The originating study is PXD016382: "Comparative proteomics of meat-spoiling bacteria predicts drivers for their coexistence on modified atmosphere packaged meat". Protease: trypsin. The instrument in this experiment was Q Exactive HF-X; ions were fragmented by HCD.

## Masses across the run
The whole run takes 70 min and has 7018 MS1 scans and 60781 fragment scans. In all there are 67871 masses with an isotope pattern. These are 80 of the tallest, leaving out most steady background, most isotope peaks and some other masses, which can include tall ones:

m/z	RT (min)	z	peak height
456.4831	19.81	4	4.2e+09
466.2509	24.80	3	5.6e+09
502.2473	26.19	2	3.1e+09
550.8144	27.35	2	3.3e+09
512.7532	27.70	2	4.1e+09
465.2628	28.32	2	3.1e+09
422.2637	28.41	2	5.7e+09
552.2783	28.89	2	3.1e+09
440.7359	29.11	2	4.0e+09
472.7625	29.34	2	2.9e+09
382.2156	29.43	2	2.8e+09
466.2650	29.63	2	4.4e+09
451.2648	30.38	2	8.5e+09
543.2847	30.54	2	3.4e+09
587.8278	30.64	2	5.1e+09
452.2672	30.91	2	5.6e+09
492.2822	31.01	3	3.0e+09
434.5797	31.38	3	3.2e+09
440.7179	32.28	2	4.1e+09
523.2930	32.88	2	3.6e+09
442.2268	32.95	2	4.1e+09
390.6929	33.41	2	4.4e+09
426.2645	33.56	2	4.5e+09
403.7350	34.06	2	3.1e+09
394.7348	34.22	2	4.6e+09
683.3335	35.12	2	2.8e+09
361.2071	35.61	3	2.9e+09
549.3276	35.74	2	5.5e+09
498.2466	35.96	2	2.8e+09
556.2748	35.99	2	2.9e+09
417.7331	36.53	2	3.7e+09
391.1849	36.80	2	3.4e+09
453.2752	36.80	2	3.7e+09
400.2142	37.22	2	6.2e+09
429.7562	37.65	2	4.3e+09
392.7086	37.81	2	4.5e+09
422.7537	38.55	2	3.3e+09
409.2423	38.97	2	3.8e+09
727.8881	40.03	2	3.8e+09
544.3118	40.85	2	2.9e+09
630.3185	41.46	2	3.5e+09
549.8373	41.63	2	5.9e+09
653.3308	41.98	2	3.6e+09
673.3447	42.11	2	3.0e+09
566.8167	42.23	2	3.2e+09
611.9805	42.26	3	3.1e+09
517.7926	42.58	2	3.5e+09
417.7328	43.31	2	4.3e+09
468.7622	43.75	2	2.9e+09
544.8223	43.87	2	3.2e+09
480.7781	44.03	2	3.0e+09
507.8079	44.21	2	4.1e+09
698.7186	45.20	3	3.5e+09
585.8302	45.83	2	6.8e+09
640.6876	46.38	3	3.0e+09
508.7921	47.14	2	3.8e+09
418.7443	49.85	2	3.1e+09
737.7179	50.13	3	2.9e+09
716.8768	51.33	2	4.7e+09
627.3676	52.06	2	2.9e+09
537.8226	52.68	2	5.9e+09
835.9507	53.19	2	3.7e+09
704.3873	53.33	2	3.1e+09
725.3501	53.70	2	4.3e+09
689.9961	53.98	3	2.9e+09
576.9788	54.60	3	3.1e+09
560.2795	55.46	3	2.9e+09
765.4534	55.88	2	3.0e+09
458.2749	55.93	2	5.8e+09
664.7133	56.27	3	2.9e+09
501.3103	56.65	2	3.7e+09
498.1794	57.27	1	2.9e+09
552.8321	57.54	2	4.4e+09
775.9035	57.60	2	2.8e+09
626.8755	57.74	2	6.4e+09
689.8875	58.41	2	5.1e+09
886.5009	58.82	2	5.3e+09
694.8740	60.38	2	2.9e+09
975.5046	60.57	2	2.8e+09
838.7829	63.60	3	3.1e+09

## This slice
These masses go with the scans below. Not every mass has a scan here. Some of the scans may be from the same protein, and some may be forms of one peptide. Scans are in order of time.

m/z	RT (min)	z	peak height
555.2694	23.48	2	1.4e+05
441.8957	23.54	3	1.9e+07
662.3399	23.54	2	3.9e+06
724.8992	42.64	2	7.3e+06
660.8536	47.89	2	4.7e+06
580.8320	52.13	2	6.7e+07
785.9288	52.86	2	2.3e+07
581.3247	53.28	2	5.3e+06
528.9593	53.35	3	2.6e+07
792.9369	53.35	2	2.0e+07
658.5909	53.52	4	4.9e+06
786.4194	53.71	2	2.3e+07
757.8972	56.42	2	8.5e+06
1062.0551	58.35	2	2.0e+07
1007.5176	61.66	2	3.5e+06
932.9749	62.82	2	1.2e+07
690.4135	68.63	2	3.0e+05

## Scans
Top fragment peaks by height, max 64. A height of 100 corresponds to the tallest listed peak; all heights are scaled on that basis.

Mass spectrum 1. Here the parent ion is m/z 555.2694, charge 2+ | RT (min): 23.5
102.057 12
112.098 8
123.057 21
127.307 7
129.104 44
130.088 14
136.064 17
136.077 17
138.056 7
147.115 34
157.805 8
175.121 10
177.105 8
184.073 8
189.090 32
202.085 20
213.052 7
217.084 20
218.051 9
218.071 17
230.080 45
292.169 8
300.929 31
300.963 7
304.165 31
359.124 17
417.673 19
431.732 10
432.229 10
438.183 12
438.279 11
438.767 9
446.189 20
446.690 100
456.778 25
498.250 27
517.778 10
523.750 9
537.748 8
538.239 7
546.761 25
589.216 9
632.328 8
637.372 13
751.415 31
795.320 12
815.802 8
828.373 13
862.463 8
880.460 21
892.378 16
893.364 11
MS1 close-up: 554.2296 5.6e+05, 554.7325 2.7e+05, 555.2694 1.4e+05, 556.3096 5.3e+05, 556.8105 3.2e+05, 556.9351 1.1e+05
Ion assignments:
230.080  b2
129.104  y1-H2O
147.115  y1
751.415  y6
498.250  y8++
546.761  prec-NH3++
880.460  y7
202.085  a2
359.124  b3
136.077  Y immonium
130.088  y1-NH3
637.372  y5
102.057  E immonium
438.279  y3
432.229  y7-NH3++
431.732  y7-H2O++
862.463  y7-H2O
213.052  b2-NH3
Candidate peptides:
1. NDENAQYKK, very strong
Source protein: UDP-N-acetylmuramate--alanine ligase (KII88_01035, A0AB35FX59)

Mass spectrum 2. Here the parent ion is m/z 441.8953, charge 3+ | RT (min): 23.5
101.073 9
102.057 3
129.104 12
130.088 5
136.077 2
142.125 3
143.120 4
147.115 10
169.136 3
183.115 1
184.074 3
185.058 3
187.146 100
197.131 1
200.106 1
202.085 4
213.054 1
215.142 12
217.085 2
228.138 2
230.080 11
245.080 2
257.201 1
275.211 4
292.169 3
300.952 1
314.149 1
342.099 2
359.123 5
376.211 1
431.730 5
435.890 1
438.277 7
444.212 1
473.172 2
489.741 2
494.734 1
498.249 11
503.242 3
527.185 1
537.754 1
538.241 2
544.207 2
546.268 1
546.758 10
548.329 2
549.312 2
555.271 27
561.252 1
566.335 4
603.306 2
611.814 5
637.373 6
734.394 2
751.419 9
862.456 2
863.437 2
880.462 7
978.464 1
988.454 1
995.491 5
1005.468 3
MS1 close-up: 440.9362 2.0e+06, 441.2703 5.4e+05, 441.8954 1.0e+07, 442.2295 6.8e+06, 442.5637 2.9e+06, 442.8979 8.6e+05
Compared with scan 1, this peptide measures about 214.14 Da heavier. The peaks in common include scan 1's y1, y3, y5, y6, y7 and y8++. Moved by the same mass: that scan's b2 to 444.212 (b4 here).
Ion assignments:
187.146  a2
555.271  y9++
129.104  y1-H2O
215.142  b2
230.080  int ND
498.249  y8++
147.115  y1
546.758  y9-NH3++
751.419  y6
101.073  Q immonium
880.462  y7
438.277  y3
637.373  y5
995.491  y8
431.730  y7-H2O++
611.814  y10++
359.123  int NDE
130.088  y1-NH3
202.085  int ND-CO
275.211  y2
566.335  y4
292.169  int YK
102.057  E immonium
549.312  y4-NH3
136.077  Y immonium
228.138  int LN
863.437  y7-NH3
245.080  int DE
734.394  y6-NH3
862.456  y7-H2O
217.085  int DE-CO
473.172  int NDEN
548.329  y4-H2O
603.306  y10-NH3++
197.131  b2-H2O
314.149  int NAQ
200.106  int AQ
376.211  y6++
546.268  y9-H2O++
978.464  y8-NH3
257.201  y2-H2O
444.212  b4
435.890  prec-H2O+++
Candidate peptides:
1. TLNDENAQYKK, very strong
Source protein: UDP-N-acetylmuramate--alanine ligase (KII88_01035, A0AB35FX59)

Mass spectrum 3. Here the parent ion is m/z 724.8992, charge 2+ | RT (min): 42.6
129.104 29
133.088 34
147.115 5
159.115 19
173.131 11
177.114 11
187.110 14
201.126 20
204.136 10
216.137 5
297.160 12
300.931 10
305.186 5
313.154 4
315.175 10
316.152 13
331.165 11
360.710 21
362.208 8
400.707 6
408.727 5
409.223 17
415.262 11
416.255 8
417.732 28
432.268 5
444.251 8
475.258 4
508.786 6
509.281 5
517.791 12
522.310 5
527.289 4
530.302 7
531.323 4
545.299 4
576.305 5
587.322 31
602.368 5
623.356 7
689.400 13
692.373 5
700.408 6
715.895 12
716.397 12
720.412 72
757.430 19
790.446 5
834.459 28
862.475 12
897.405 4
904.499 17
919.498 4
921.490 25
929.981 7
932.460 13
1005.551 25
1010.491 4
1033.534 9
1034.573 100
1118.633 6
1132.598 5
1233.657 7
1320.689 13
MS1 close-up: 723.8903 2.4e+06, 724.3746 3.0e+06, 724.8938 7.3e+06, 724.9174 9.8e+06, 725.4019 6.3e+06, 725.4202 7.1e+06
Ion assignments:
587.322  y7
129.104  y1-H2O
1005.551  y11
757.430  y9
904.499  y10
187.110  y2-NH3
1320.689  y14
316.152  int SDI
716.397  prec-H2O++ M+1
715.895  prec-H2O++
862.475  b8
331.165  b3
204.136  y2
362.208  y4
416.255  a4
444.251  b4
530.302  y6
1233.657  y13
1118.633  y12
700.408  y8
692.373  b6
216.137  b2
147.115  y1
305.186  y3
527.289  b5-H2O
313.154  b3-H2O
545.299  b5
919.498  b9
Candidate peptides:
1. KSDITFGIGPAGTGK, very strong
Source protein: PhoH-like protein (KII88_07820, A0AB35G1G3)

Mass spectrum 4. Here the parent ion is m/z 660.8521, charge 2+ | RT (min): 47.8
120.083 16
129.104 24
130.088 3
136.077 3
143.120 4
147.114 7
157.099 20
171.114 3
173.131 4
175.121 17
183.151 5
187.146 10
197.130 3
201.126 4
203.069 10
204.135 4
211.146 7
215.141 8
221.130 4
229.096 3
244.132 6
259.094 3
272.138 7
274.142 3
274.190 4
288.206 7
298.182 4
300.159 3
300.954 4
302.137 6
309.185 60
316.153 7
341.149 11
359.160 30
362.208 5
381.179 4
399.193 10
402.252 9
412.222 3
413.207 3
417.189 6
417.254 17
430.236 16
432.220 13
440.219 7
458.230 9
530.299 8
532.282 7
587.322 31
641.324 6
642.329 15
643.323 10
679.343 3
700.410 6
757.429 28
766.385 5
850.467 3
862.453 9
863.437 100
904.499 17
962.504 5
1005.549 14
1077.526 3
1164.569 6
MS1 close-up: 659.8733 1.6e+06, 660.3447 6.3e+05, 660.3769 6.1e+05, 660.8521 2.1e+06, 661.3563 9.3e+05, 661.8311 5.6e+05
Against scan 3, the neutral mass is about 128.09 Da lighter. Recurring here: scan 3's y2, y4, y6, y7, y8, y9, y10 and y11. Shifted by that mass: scan 3's b3 to 203.069 (b2 here), b4 to 316.153 (b3 here).
Ion assignments:
587.322  y7
757.429  y9
129.104  y1-H2O
904.499  y10
120.083  F immonium
1005.549  y11
399.193  b4-H2O
203.069  b2
530.299  y6
147.114  y1
316.153  b3
700.410  y8
362.208  y4
204.135  y2
130.088  y1-NH3
Candidate peptides:
1. SDITFGIGPAGTGK, very strong
Source protein: PhoH-like protein (KII88_07820, A0AB35G1G3)
Probably co-isolated: GVSDVPSFNEIR, charge 2, m/z 660.34; its peaks: b2 157.099, y1 175.121, b3 244.132, y2 288.206, b4 359.160, b5 458.230, y7 862.453

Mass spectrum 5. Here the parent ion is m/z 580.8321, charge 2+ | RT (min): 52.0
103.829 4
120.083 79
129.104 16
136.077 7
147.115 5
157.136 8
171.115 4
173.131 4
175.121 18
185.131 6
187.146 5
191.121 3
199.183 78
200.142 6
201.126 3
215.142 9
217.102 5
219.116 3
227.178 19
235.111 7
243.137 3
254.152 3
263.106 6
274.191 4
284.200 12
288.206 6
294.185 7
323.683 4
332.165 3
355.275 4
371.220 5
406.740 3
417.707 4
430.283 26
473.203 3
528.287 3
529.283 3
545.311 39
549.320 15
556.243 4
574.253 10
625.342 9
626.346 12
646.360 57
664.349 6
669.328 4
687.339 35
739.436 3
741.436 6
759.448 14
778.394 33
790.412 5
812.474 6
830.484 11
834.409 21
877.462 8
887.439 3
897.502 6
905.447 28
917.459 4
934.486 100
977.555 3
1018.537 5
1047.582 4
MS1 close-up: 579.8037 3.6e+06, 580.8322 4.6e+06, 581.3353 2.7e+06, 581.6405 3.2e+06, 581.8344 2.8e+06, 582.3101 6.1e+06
Ion assignments:
934.486  y8
120.083  F immonium
199.183  a2
778.394  y6
227.178  b2
175.121  y1
549.320  y4
284.200  b3
877.462  y7
288.206  y2
664.349  y5
171.115  int IG
917.459  y8-NH3
Candidate peptides:
1. LIGVNDNFLR, very strong
Source protein: PhoH-like protein (KII88_07820, A0AB35G1G3)

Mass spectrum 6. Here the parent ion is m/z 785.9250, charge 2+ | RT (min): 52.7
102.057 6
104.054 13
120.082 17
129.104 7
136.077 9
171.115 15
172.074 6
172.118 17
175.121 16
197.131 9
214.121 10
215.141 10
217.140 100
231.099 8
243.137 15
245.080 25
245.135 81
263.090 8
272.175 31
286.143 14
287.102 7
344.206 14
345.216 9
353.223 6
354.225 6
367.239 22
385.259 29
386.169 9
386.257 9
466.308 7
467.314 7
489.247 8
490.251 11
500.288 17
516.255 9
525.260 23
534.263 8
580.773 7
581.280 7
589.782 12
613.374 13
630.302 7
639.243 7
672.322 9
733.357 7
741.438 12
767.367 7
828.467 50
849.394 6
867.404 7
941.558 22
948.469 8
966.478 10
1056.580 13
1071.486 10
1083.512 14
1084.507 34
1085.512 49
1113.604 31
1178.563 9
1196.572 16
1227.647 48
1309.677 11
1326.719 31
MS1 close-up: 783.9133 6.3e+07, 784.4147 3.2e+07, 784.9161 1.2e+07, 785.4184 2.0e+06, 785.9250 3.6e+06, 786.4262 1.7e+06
Ion assignments:
217.140  a2
245.135  b2
828.467  y7
1227.647  y11
1113.604  y10
272.175  y2
1326.719  y12
385.259  y3
941.558  y8
500.288  y4
175.121  y1
286.143  int GDI
344.206  b3
104.054  M immonium
613.374  y5
1056.580  y9
741.438  y6
214.121  int VN
386.169  int VNGD
287.102  int NGD
630.302  b6
172.074  int NG
Candidate peptides:
1. MIVNGDISQIDLPR, very strong
Source protein: PhoH-like protein (KII88_07820, A0AB35G1G3)

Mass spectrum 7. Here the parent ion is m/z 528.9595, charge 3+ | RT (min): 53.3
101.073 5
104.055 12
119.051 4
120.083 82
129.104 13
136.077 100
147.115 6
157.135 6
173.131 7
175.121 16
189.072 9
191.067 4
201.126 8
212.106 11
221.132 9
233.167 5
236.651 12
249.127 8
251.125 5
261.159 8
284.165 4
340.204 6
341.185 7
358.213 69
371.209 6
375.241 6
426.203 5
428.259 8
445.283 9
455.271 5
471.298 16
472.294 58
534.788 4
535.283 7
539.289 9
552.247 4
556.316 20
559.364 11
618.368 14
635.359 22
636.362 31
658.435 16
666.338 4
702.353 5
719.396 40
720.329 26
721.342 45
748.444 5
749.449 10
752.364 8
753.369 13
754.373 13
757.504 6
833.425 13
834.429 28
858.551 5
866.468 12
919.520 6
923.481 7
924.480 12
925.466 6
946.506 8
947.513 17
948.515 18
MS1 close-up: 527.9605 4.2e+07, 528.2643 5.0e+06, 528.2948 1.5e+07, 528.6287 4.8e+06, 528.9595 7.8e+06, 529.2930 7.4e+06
Ion assignments:
136.077  Y immonium
120.083  F immonium
358.213  y3
556.316  b5
471.298  y4
618.368  y5
129.104  y1-H2O
212.106  int PN
539.289  b5-NH3
221.132  int FT-CO
249.127  int FT
428.259  b4
261.159  y2
341.185  y3-NH3
340.204  y3-H2O
147.115  y1
702.353  b6-NH3
101.073  Q immonium
Candidate peptides:
1. KGELQYFTFLPNK, very strong
Source protein: UDP-N-acetylmuramate--alanine ligase (KII88_01035, A0AB35FX59)
Probably co-isolated: RVDYADLLYPSIR, charge 3, m/z 527.63; its peaks: y1 175.121, b3 371.209, y3 375.241, y4 472.294, y5 635.359, y6 748.444, b7 833.425, b8 946.506

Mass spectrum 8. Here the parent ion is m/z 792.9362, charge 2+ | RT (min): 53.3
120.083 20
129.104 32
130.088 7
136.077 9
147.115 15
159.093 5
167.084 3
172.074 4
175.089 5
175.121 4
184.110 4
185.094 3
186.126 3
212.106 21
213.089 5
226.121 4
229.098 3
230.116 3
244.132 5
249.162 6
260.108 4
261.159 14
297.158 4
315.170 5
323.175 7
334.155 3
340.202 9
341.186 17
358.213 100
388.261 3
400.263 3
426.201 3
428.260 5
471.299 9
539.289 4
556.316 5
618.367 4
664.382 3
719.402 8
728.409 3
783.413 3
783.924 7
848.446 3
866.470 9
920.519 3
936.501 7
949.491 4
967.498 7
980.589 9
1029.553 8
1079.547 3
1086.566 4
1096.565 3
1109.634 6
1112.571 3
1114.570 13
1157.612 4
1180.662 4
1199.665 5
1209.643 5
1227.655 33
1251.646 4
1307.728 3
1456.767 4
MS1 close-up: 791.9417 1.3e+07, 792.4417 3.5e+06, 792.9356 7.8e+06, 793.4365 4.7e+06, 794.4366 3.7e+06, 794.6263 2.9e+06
Same neutral mass as scan 7, at another charge and at about the same time. Recurring here: scan 7's b5, y1, y2, y3, y4 and y5.
Ion assignments:
358.213  y3
1227.655  b10
129.104  y1-H2O
212.106  int PN
120.083  F immonium
341.186  y3-NH3
147.115  y1
261.159  y2
1114.570  b9
136.077  Y immonium
340.202  y3-H2O
471.299  y4
1029.553  y8
967.498  b8
783.924  prec-H2O++
130.088  y1-NH3
556.316  b5
1199.665  a10
315.170  b3
1209.643  b10-H2O
244.132  y2-NH3
1456.767  y12
297.158  b3-H2O
184.110  int PN-CO
618.367  y5
949.491  b8-H2O
1157.612  y9
539.289  b5-NH3
1096.565  b9-H2O
848.446  b7-H2O
186.126  b2
Candidate peptides:
1. KGELQYFTFLPNK, very strong
Source protein: UDP-N-acetylmuramate--alanine ligase (KII88_01035, A0AB35FX59)

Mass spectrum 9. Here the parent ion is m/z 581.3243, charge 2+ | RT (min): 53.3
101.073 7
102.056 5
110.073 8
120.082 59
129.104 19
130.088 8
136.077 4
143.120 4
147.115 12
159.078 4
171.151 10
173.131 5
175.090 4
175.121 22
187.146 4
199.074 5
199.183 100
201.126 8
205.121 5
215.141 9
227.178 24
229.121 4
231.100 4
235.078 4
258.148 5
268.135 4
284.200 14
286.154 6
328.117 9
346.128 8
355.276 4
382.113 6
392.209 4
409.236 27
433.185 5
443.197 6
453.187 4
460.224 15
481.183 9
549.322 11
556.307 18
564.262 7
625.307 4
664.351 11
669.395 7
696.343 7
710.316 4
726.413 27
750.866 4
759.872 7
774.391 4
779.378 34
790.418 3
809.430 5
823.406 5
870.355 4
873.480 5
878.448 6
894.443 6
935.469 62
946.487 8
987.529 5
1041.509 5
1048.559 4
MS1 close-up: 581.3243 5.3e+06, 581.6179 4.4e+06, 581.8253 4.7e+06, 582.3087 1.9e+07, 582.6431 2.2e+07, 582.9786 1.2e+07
Compared with scan 5, the neutral mass is about 0.98 Da heavier. Shared peaks include that scan's b2, b3, y1, y4 and y5. Moved by the same mass: that scan's y6 to 779.378, y7 to 878.448, y8 to 935.469.
Ion assignments:
199.183  a2
935.469  y8
120.082  F immonium
779.378  y6
227.178  b2
175.121  y1
284.200  b3
549.322  y4
664.351  y5
878.448  y7
987.529  b9
1048.559  y9
Candidate peptides:
1. LIGVN[+0.9840]DNFLR, very strong
Source protein: PhoH-like protein (KII88_07820, A0AB35G1G3)

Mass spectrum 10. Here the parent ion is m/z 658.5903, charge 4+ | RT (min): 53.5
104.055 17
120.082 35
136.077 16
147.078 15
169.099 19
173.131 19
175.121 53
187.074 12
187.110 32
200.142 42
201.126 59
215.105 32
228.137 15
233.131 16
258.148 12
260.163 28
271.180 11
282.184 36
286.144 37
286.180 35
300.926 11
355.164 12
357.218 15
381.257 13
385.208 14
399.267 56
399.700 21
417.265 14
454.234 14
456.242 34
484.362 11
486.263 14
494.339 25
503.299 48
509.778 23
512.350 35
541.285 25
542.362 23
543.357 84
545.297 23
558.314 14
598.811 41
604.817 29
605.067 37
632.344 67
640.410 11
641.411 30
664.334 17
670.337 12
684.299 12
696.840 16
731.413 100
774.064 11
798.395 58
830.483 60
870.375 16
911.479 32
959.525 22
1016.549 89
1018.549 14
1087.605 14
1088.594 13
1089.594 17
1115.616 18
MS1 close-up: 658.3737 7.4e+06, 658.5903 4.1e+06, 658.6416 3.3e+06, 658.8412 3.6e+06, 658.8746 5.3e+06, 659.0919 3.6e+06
Ion assignments:
798.395  y7
175.121  y1
598.811  y11++
286.144  int N[+0.9840]GI
605.067  y21++++ M+1
456.242  y8++
911.479  y8
187.110  a2
215.105  b2
604.817  y21++++
541.285  y4
399.700  y7++
104.055  M immonium
664.334  y12++
136.077  Y immonium
670.337  y5
Candidate peptides:
1. VDPYLRPIYDAMN[+0.9840]GIIGAEHTQR via the M+1 peak, strong
Source protein: PhoH-like protein (KII88_07820, A0AB35G1G3)

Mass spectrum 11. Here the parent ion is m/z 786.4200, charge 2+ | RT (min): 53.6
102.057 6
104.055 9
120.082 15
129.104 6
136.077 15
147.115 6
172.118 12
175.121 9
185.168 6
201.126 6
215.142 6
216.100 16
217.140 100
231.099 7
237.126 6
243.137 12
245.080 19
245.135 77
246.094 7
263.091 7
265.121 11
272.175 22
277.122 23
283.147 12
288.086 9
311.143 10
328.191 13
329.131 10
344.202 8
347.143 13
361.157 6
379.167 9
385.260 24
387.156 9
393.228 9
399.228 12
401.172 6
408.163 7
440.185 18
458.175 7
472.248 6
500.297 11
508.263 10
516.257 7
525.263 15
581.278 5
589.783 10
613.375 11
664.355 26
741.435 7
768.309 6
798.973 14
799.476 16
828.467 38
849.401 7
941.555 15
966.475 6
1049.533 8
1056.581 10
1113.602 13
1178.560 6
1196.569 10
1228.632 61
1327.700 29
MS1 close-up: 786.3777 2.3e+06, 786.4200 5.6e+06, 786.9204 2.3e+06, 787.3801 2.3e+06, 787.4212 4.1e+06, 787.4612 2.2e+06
Against scan 6, the neutral mass is about 0.99 Da heavier. The peaks in common include that scan's y2, y3, y5, y6, y7, y8, y9 and y10. Shifted by that mass: that scan's y11 to 1228.632, y12 to 1327.700.
Ion assignments:
217.140  a2
245.135  b2
1228.632  y11
828.467  y7
1327.700  y12
664.355  y12++
385.260  y3
272.175  y2
216.100  int SQ
941.555  y8
328.191  int IVN[+0.9840]
1113.602  y10
613.375  y5
1056.581  y9
175.121  y1
104.055  M immonium
288.086  int N[+0.9840]GD
387.156  int VN[+0.9840]GD
344.202  b3
741.435  y6
516.257  b5
401.172  int N[+0.9840]GDI
201.126  int IS
Candidate peptides:
1. MIVN[+0.9840]GDISQIDLPR, very strong
Source protein: PhoH-like protein (KII88_07820, A0AB35G1G3)

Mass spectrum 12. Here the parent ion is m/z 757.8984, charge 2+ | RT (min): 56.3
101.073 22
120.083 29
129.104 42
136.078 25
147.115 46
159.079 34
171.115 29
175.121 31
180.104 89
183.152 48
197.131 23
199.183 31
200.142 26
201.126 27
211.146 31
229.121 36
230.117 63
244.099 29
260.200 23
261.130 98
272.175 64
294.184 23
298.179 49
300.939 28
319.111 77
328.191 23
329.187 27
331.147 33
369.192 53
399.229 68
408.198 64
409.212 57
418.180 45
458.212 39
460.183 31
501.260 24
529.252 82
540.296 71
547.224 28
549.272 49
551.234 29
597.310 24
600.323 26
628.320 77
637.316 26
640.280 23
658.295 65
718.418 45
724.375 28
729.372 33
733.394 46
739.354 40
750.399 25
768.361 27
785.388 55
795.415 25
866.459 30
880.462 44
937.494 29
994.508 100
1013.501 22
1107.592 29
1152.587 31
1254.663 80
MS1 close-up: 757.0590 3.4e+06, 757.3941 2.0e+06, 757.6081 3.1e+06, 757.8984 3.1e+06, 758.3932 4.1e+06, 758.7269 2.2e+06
Ion assignments:
994.508  y9
261.130  b2
1254.663  y11
408.198  b3
733.394  y7
880.462  y8
175.121  y1
1107.592  y10
120.083  F immonium
197.131  b2-CH4SO
Candidate peptides:
1. IM[+15.9949]FINFSSADVVR, very strong
Source protein: PhoH-like protein (KII88_07820, A0AB35G1G3)
Probably co-isolated: AHASNVGIASNVSQAAAGFLMEK, charge 3, m/z 758.39; its peaks: y1 147.115, b7 637.316, y6 724.375, b8 750.399, y7 795.415, y8 866.459, y9 937.494, y11 1152.587

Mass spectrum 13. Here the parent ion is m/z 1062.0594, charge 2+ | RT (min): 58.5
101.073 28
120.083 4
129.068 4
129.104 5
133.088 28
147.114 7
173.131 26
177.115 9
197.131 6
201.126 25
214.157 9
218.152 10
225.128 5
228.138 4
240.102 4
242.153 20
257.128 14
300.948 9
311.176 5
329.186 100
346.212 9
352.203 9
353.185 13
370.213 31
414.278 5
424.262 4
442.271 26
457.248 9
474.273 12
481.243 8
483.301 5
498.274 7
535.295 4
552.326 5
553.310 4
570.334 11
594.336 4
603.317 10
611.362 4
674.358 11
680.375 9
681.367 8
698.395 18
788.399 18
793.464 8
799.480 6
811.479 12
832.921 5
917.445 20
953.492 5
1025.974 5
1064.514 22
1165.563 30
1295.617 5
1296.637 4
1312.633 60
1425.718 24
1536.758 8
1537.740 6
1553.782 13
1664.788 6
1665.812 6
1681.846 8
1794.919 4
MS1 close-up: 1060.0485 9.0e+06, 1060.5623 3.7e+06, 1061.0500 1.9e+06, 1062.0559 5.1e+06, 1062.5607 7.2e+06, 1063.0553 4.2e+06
Ion assignments:
329.186  b3
1312.633  y11
370.213  int QIQ
1165.563  y10
101.073  Q immonium
173.131  a2
442.271  b4
201.126  b2
1425.718  y12
1064.514  y9
242.153  int IQ
917.445  y8
698.395  b6
788.399  y7
257.128  int QQ
1553.782  y13
811.479  b7
474.273  y4
570.334  b5
674.358  y6
218.152  y2
603.317  y5
346.212  y3
214.157  int IQ-CO
457.248  y4-NH3
680.375  b6-H2O
793.464  b7-H2O
1681.846  y14
1536.758  y13-NH3
681.367  b6-NH3
147.114  y1
498.274  int QIQQ
1295.617  y11-NH3
483.301  int IQIQ
129.104  y1-H2O
552.326  b5-H2O
414.278  a4
311.176  b3-H2O
424.262  b4-H2O
553.310  b5-NH3
120.083  F immonium
1794.919  y15
Candidate peptides:
1. SIQIQQIFTFENAEQQAK, very strong
Source protein: PhoH-like protein (KII88_07820, A0AB35G1G3)

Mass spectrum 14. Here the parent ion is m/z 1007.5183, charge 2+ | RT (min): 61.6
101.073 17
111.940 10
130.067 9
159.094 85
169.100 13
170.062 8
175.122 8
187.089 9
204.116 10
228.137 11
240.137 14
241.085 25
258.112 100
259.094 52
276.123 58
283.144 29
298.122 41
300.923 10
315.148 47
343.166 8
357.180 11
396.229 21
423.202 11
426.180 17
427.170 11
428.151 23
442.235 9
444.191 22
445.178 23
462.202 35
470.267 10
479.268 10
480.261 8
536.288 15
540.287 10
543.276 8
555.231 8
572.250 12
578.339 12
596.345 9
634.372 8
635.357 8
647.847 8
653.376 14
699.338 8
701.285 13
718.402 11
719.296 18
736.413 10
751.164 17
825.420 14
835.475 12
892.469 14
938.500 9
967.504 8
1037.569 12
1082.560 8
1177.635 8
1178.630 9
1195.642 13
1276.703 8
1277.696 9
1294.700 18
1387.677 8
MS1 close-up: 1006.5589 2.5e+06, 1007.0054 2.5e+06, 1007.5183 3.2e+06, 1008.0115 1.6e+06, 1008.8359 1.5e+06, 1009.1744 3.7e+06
Ion assignments:
258.112  y2-H2O
159.094  W immonium
276.123  y2
259.094  y2-NH3
315.148  int WQ
462.202  y3
283.144  int PGQ
445.178  y3-NH3
444.191  y3-H2O
396.229  int PGQL
719.296  y5
1294.700  b13
101.073  Q immonium
240.137  b3-H2O
653.376  b7
169.100  b2-H2O
1195.642  b12
701.285  y5-H2O
835.475  b9-H2O
572.250  int QEWQ
228.137  int VQ
357.180  int VQE
470.267  int LVQE
736.413  b8-H2O
540.287  b6
1277.696  b13-NH3
1178.630  b12-NH3
442.235  int VNDL
596.345  int PGQLTV
967.504  b10
343.166  int NDL
1082.560  b11
1177.635  b12-H2O
635.357  b7-H2O
1276.703  b13-H2O
Candidate peptides:
1. VSAPGQLTVNDLVQEWQE via the M+1 peak, strong
Source protein: 3-dehydroquinate dehydratase (C122C_0605, A0ABM9V0M5)

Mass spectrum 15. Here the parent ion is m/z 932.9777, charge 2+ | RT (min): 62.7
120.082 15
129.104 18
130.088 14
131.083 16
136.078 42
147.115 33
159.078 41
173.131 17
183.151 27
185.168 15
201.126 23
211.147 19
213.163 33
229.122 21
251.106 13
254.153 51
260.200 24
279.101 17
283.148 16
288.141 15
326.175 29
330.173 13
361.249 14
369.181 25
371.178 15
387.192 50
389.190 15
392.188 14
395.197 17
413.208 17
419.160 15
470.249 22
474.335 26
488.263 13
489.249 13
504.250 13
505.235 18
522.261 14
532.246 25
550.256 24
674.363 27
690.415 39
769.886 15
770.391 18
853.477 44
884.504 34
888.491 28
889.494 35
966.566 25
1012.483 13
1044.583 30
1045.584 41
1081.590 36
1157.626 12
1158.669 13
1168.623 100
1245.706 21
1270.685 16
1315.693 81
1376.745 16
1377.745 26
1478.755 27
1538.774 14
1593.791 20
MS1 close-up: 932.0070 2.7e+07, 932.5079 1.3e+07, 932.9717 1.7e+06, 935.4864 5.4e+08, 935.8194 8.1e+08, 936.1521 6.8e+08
Ion assignments:
1168.623  y10
1315.693  y11
254.153  b3-H2O
387.192  b4
853.477  y7
136.078  Y immonium
159.078  b2
690.415  y6
1081.590  y9
147.115  y1
1478.755  y12
474.335  y4
369.181  b4-H2O
532.246  b5-H2O
966.566  y8
550.256  b5
260.200  y2
229.122  int LD
1593.791  y13
129.104  y1-H2O
279.101  int DY
131.083  a2
120.082  F immonium
130.088  y1-NH3
392.188  int LDY
522.261  a5
1012.483  b9
330.173  int TLD
251.106  int YS
Candidate peptides:
1. GTLDYFSDLYSETLIK, very strong
Source protein: PhoH-like protein (KII88_07820, A0AB35G1G3)
Probably co-isolated: SIMGVMSLGVGQGADVTIK, charge 2, m/z 932.00; its peaks: b2 201.126, y3 361.249, b4 389.190, b5 488.263, y9 888.491, y11 1044.583

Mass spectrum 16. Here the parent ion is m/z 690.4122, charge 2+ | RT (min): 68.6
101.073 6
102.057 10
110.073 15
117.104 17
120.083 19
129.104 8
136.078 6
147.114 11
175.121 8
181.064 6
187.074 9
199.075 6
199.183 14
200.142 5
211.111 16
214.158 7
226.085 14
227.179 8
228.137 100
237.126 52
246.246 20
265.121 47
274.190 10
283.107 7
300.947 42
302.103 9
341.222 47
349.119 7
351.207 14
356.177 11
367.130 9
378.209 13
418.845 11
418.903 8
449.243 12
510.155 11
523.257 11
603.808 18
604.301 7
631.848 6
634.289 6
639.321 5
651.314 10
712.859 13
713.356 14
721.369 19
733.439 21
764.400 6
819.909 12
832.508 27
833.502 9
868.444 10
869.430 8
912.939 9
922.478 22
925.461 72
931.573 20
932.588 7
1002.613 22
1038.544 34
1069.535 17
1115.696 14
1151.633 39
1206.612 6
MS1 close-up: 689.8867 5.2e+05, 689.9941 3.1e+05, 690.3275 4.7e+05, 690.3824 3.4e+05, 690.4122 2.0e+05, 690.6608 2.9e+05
Ion assignments:
237.126  a2
265.121  b2
832.508  y8
1002.613  y10
733.439  y7
931.573  y9
1115.696  y11
378.209  b3
449.243  b4
147.114  y1
129.104  y1-H2O
136.078  Y immonium
Candidate peptides:
1. TYLAVVMAIASLK, moderate
2. TYLAVVMAISALK, very weak
Source protein: PhoH-like protein (KII88_07820, A0AB35G1G3), if the peptide is right
Probably co-isolated: ENGEDVFAHFSAIQGDGFK, charge 3, m/z 689.99; its peaks: y3 351.207, y5 523.257, y6 651.314, y7 764.400, y9 922.478, y11 1206.612

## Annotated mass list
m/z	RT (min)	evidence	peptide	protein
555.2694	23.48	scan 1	NDENAQYKK	UDP-N-acetylmuramate--alanine ligase (A0AB35FX59)
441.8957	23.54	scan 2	TLNDENAQYKK	UDP-N-acetylmuramate--alanine ligase (A0AB35FX59)
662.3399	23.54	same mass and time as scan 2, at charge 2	TLNDENAQYKK	UDP-N-acetylmuramate--alanine ligase (A0AB35FX59)
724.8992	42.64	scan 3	KSDITFGIGPAGTGK	PhoH-like protein (A0AB35G1G3)
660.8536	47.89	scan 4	SDITFGIGPAGTGK	PhoH-like protein (A0AB35G1G3)
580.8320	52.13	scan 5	LIGVNDNFLR	PhoH-like protein (A0AB35G1G3)
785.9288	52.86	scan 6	MIVNGDISQIDLPR	PhoH-like protein (A0AB35G1G3)
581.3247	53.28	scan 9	LIGVN[+0.9840]DNFLR	PhoH-like protein (A0AB35G1G3)
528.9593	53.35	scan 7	KGELQYFTFLPNK	UDP-N-acetylmuramate--alanine ligase (A0AB35FX59)
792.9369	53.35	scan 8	KGELQYFTFLPNK	UDP-N-acetylmuramate--alanine ligase (A0AB35FX59)
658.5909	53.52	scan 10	VDPYLRPIYDAMN[+0.9840]GIIGAEHTQR via the M+1 peak	PhoH-like protein (A0AB35G1G3)
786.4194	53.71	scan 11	MIVN[+0.9840]GDISQIDLPR	PhoH-like protein (A0AB35G1G3)
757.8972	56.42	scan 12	IM[+15.9949]FINFSSADVVR	PhoH-like protein (A0AB35G1G3)
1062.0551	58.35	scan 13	SIQIQQIFTFENAEQQAK	PhoH-like protein (A0AB35G1G3)
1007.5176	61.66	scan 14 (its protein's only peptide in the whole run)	VSAPGQLTVNDLVQEWQE via the M+1 peak	3-dehydroquinate dehydratase (A0ABM9V0M5) (rests on one peptide)
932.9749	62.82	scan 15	GTLDYFSDLYSETLIK	PhoH-like protein (A0AB35G1G3)
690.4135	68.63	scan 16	TYLAVVMAIASLK (uncertain)	PhoH-like protein (A0AB35G1G3), if the peptide is right

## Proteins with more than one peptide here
- Scans 1, 2, 7 and 8: 3 peptides of UDP-N-acetylmuramate--alanine ligase (KII88_01035, A0AB35FX59). These scans cover residues 16-26 and 33-45 of its 47 residues.
- Scans 3, 4, 5, 6, 9, 10, 11, 12, 13 and 15: 8 peptides of PhoH-like protein (KII88_07820, A0AB35G1G3). These scans cover residues 2-29, 90-105, 128-142, 186-208, 259-272 and 291-303 of its 336 residues. Scan 16 may belong here too.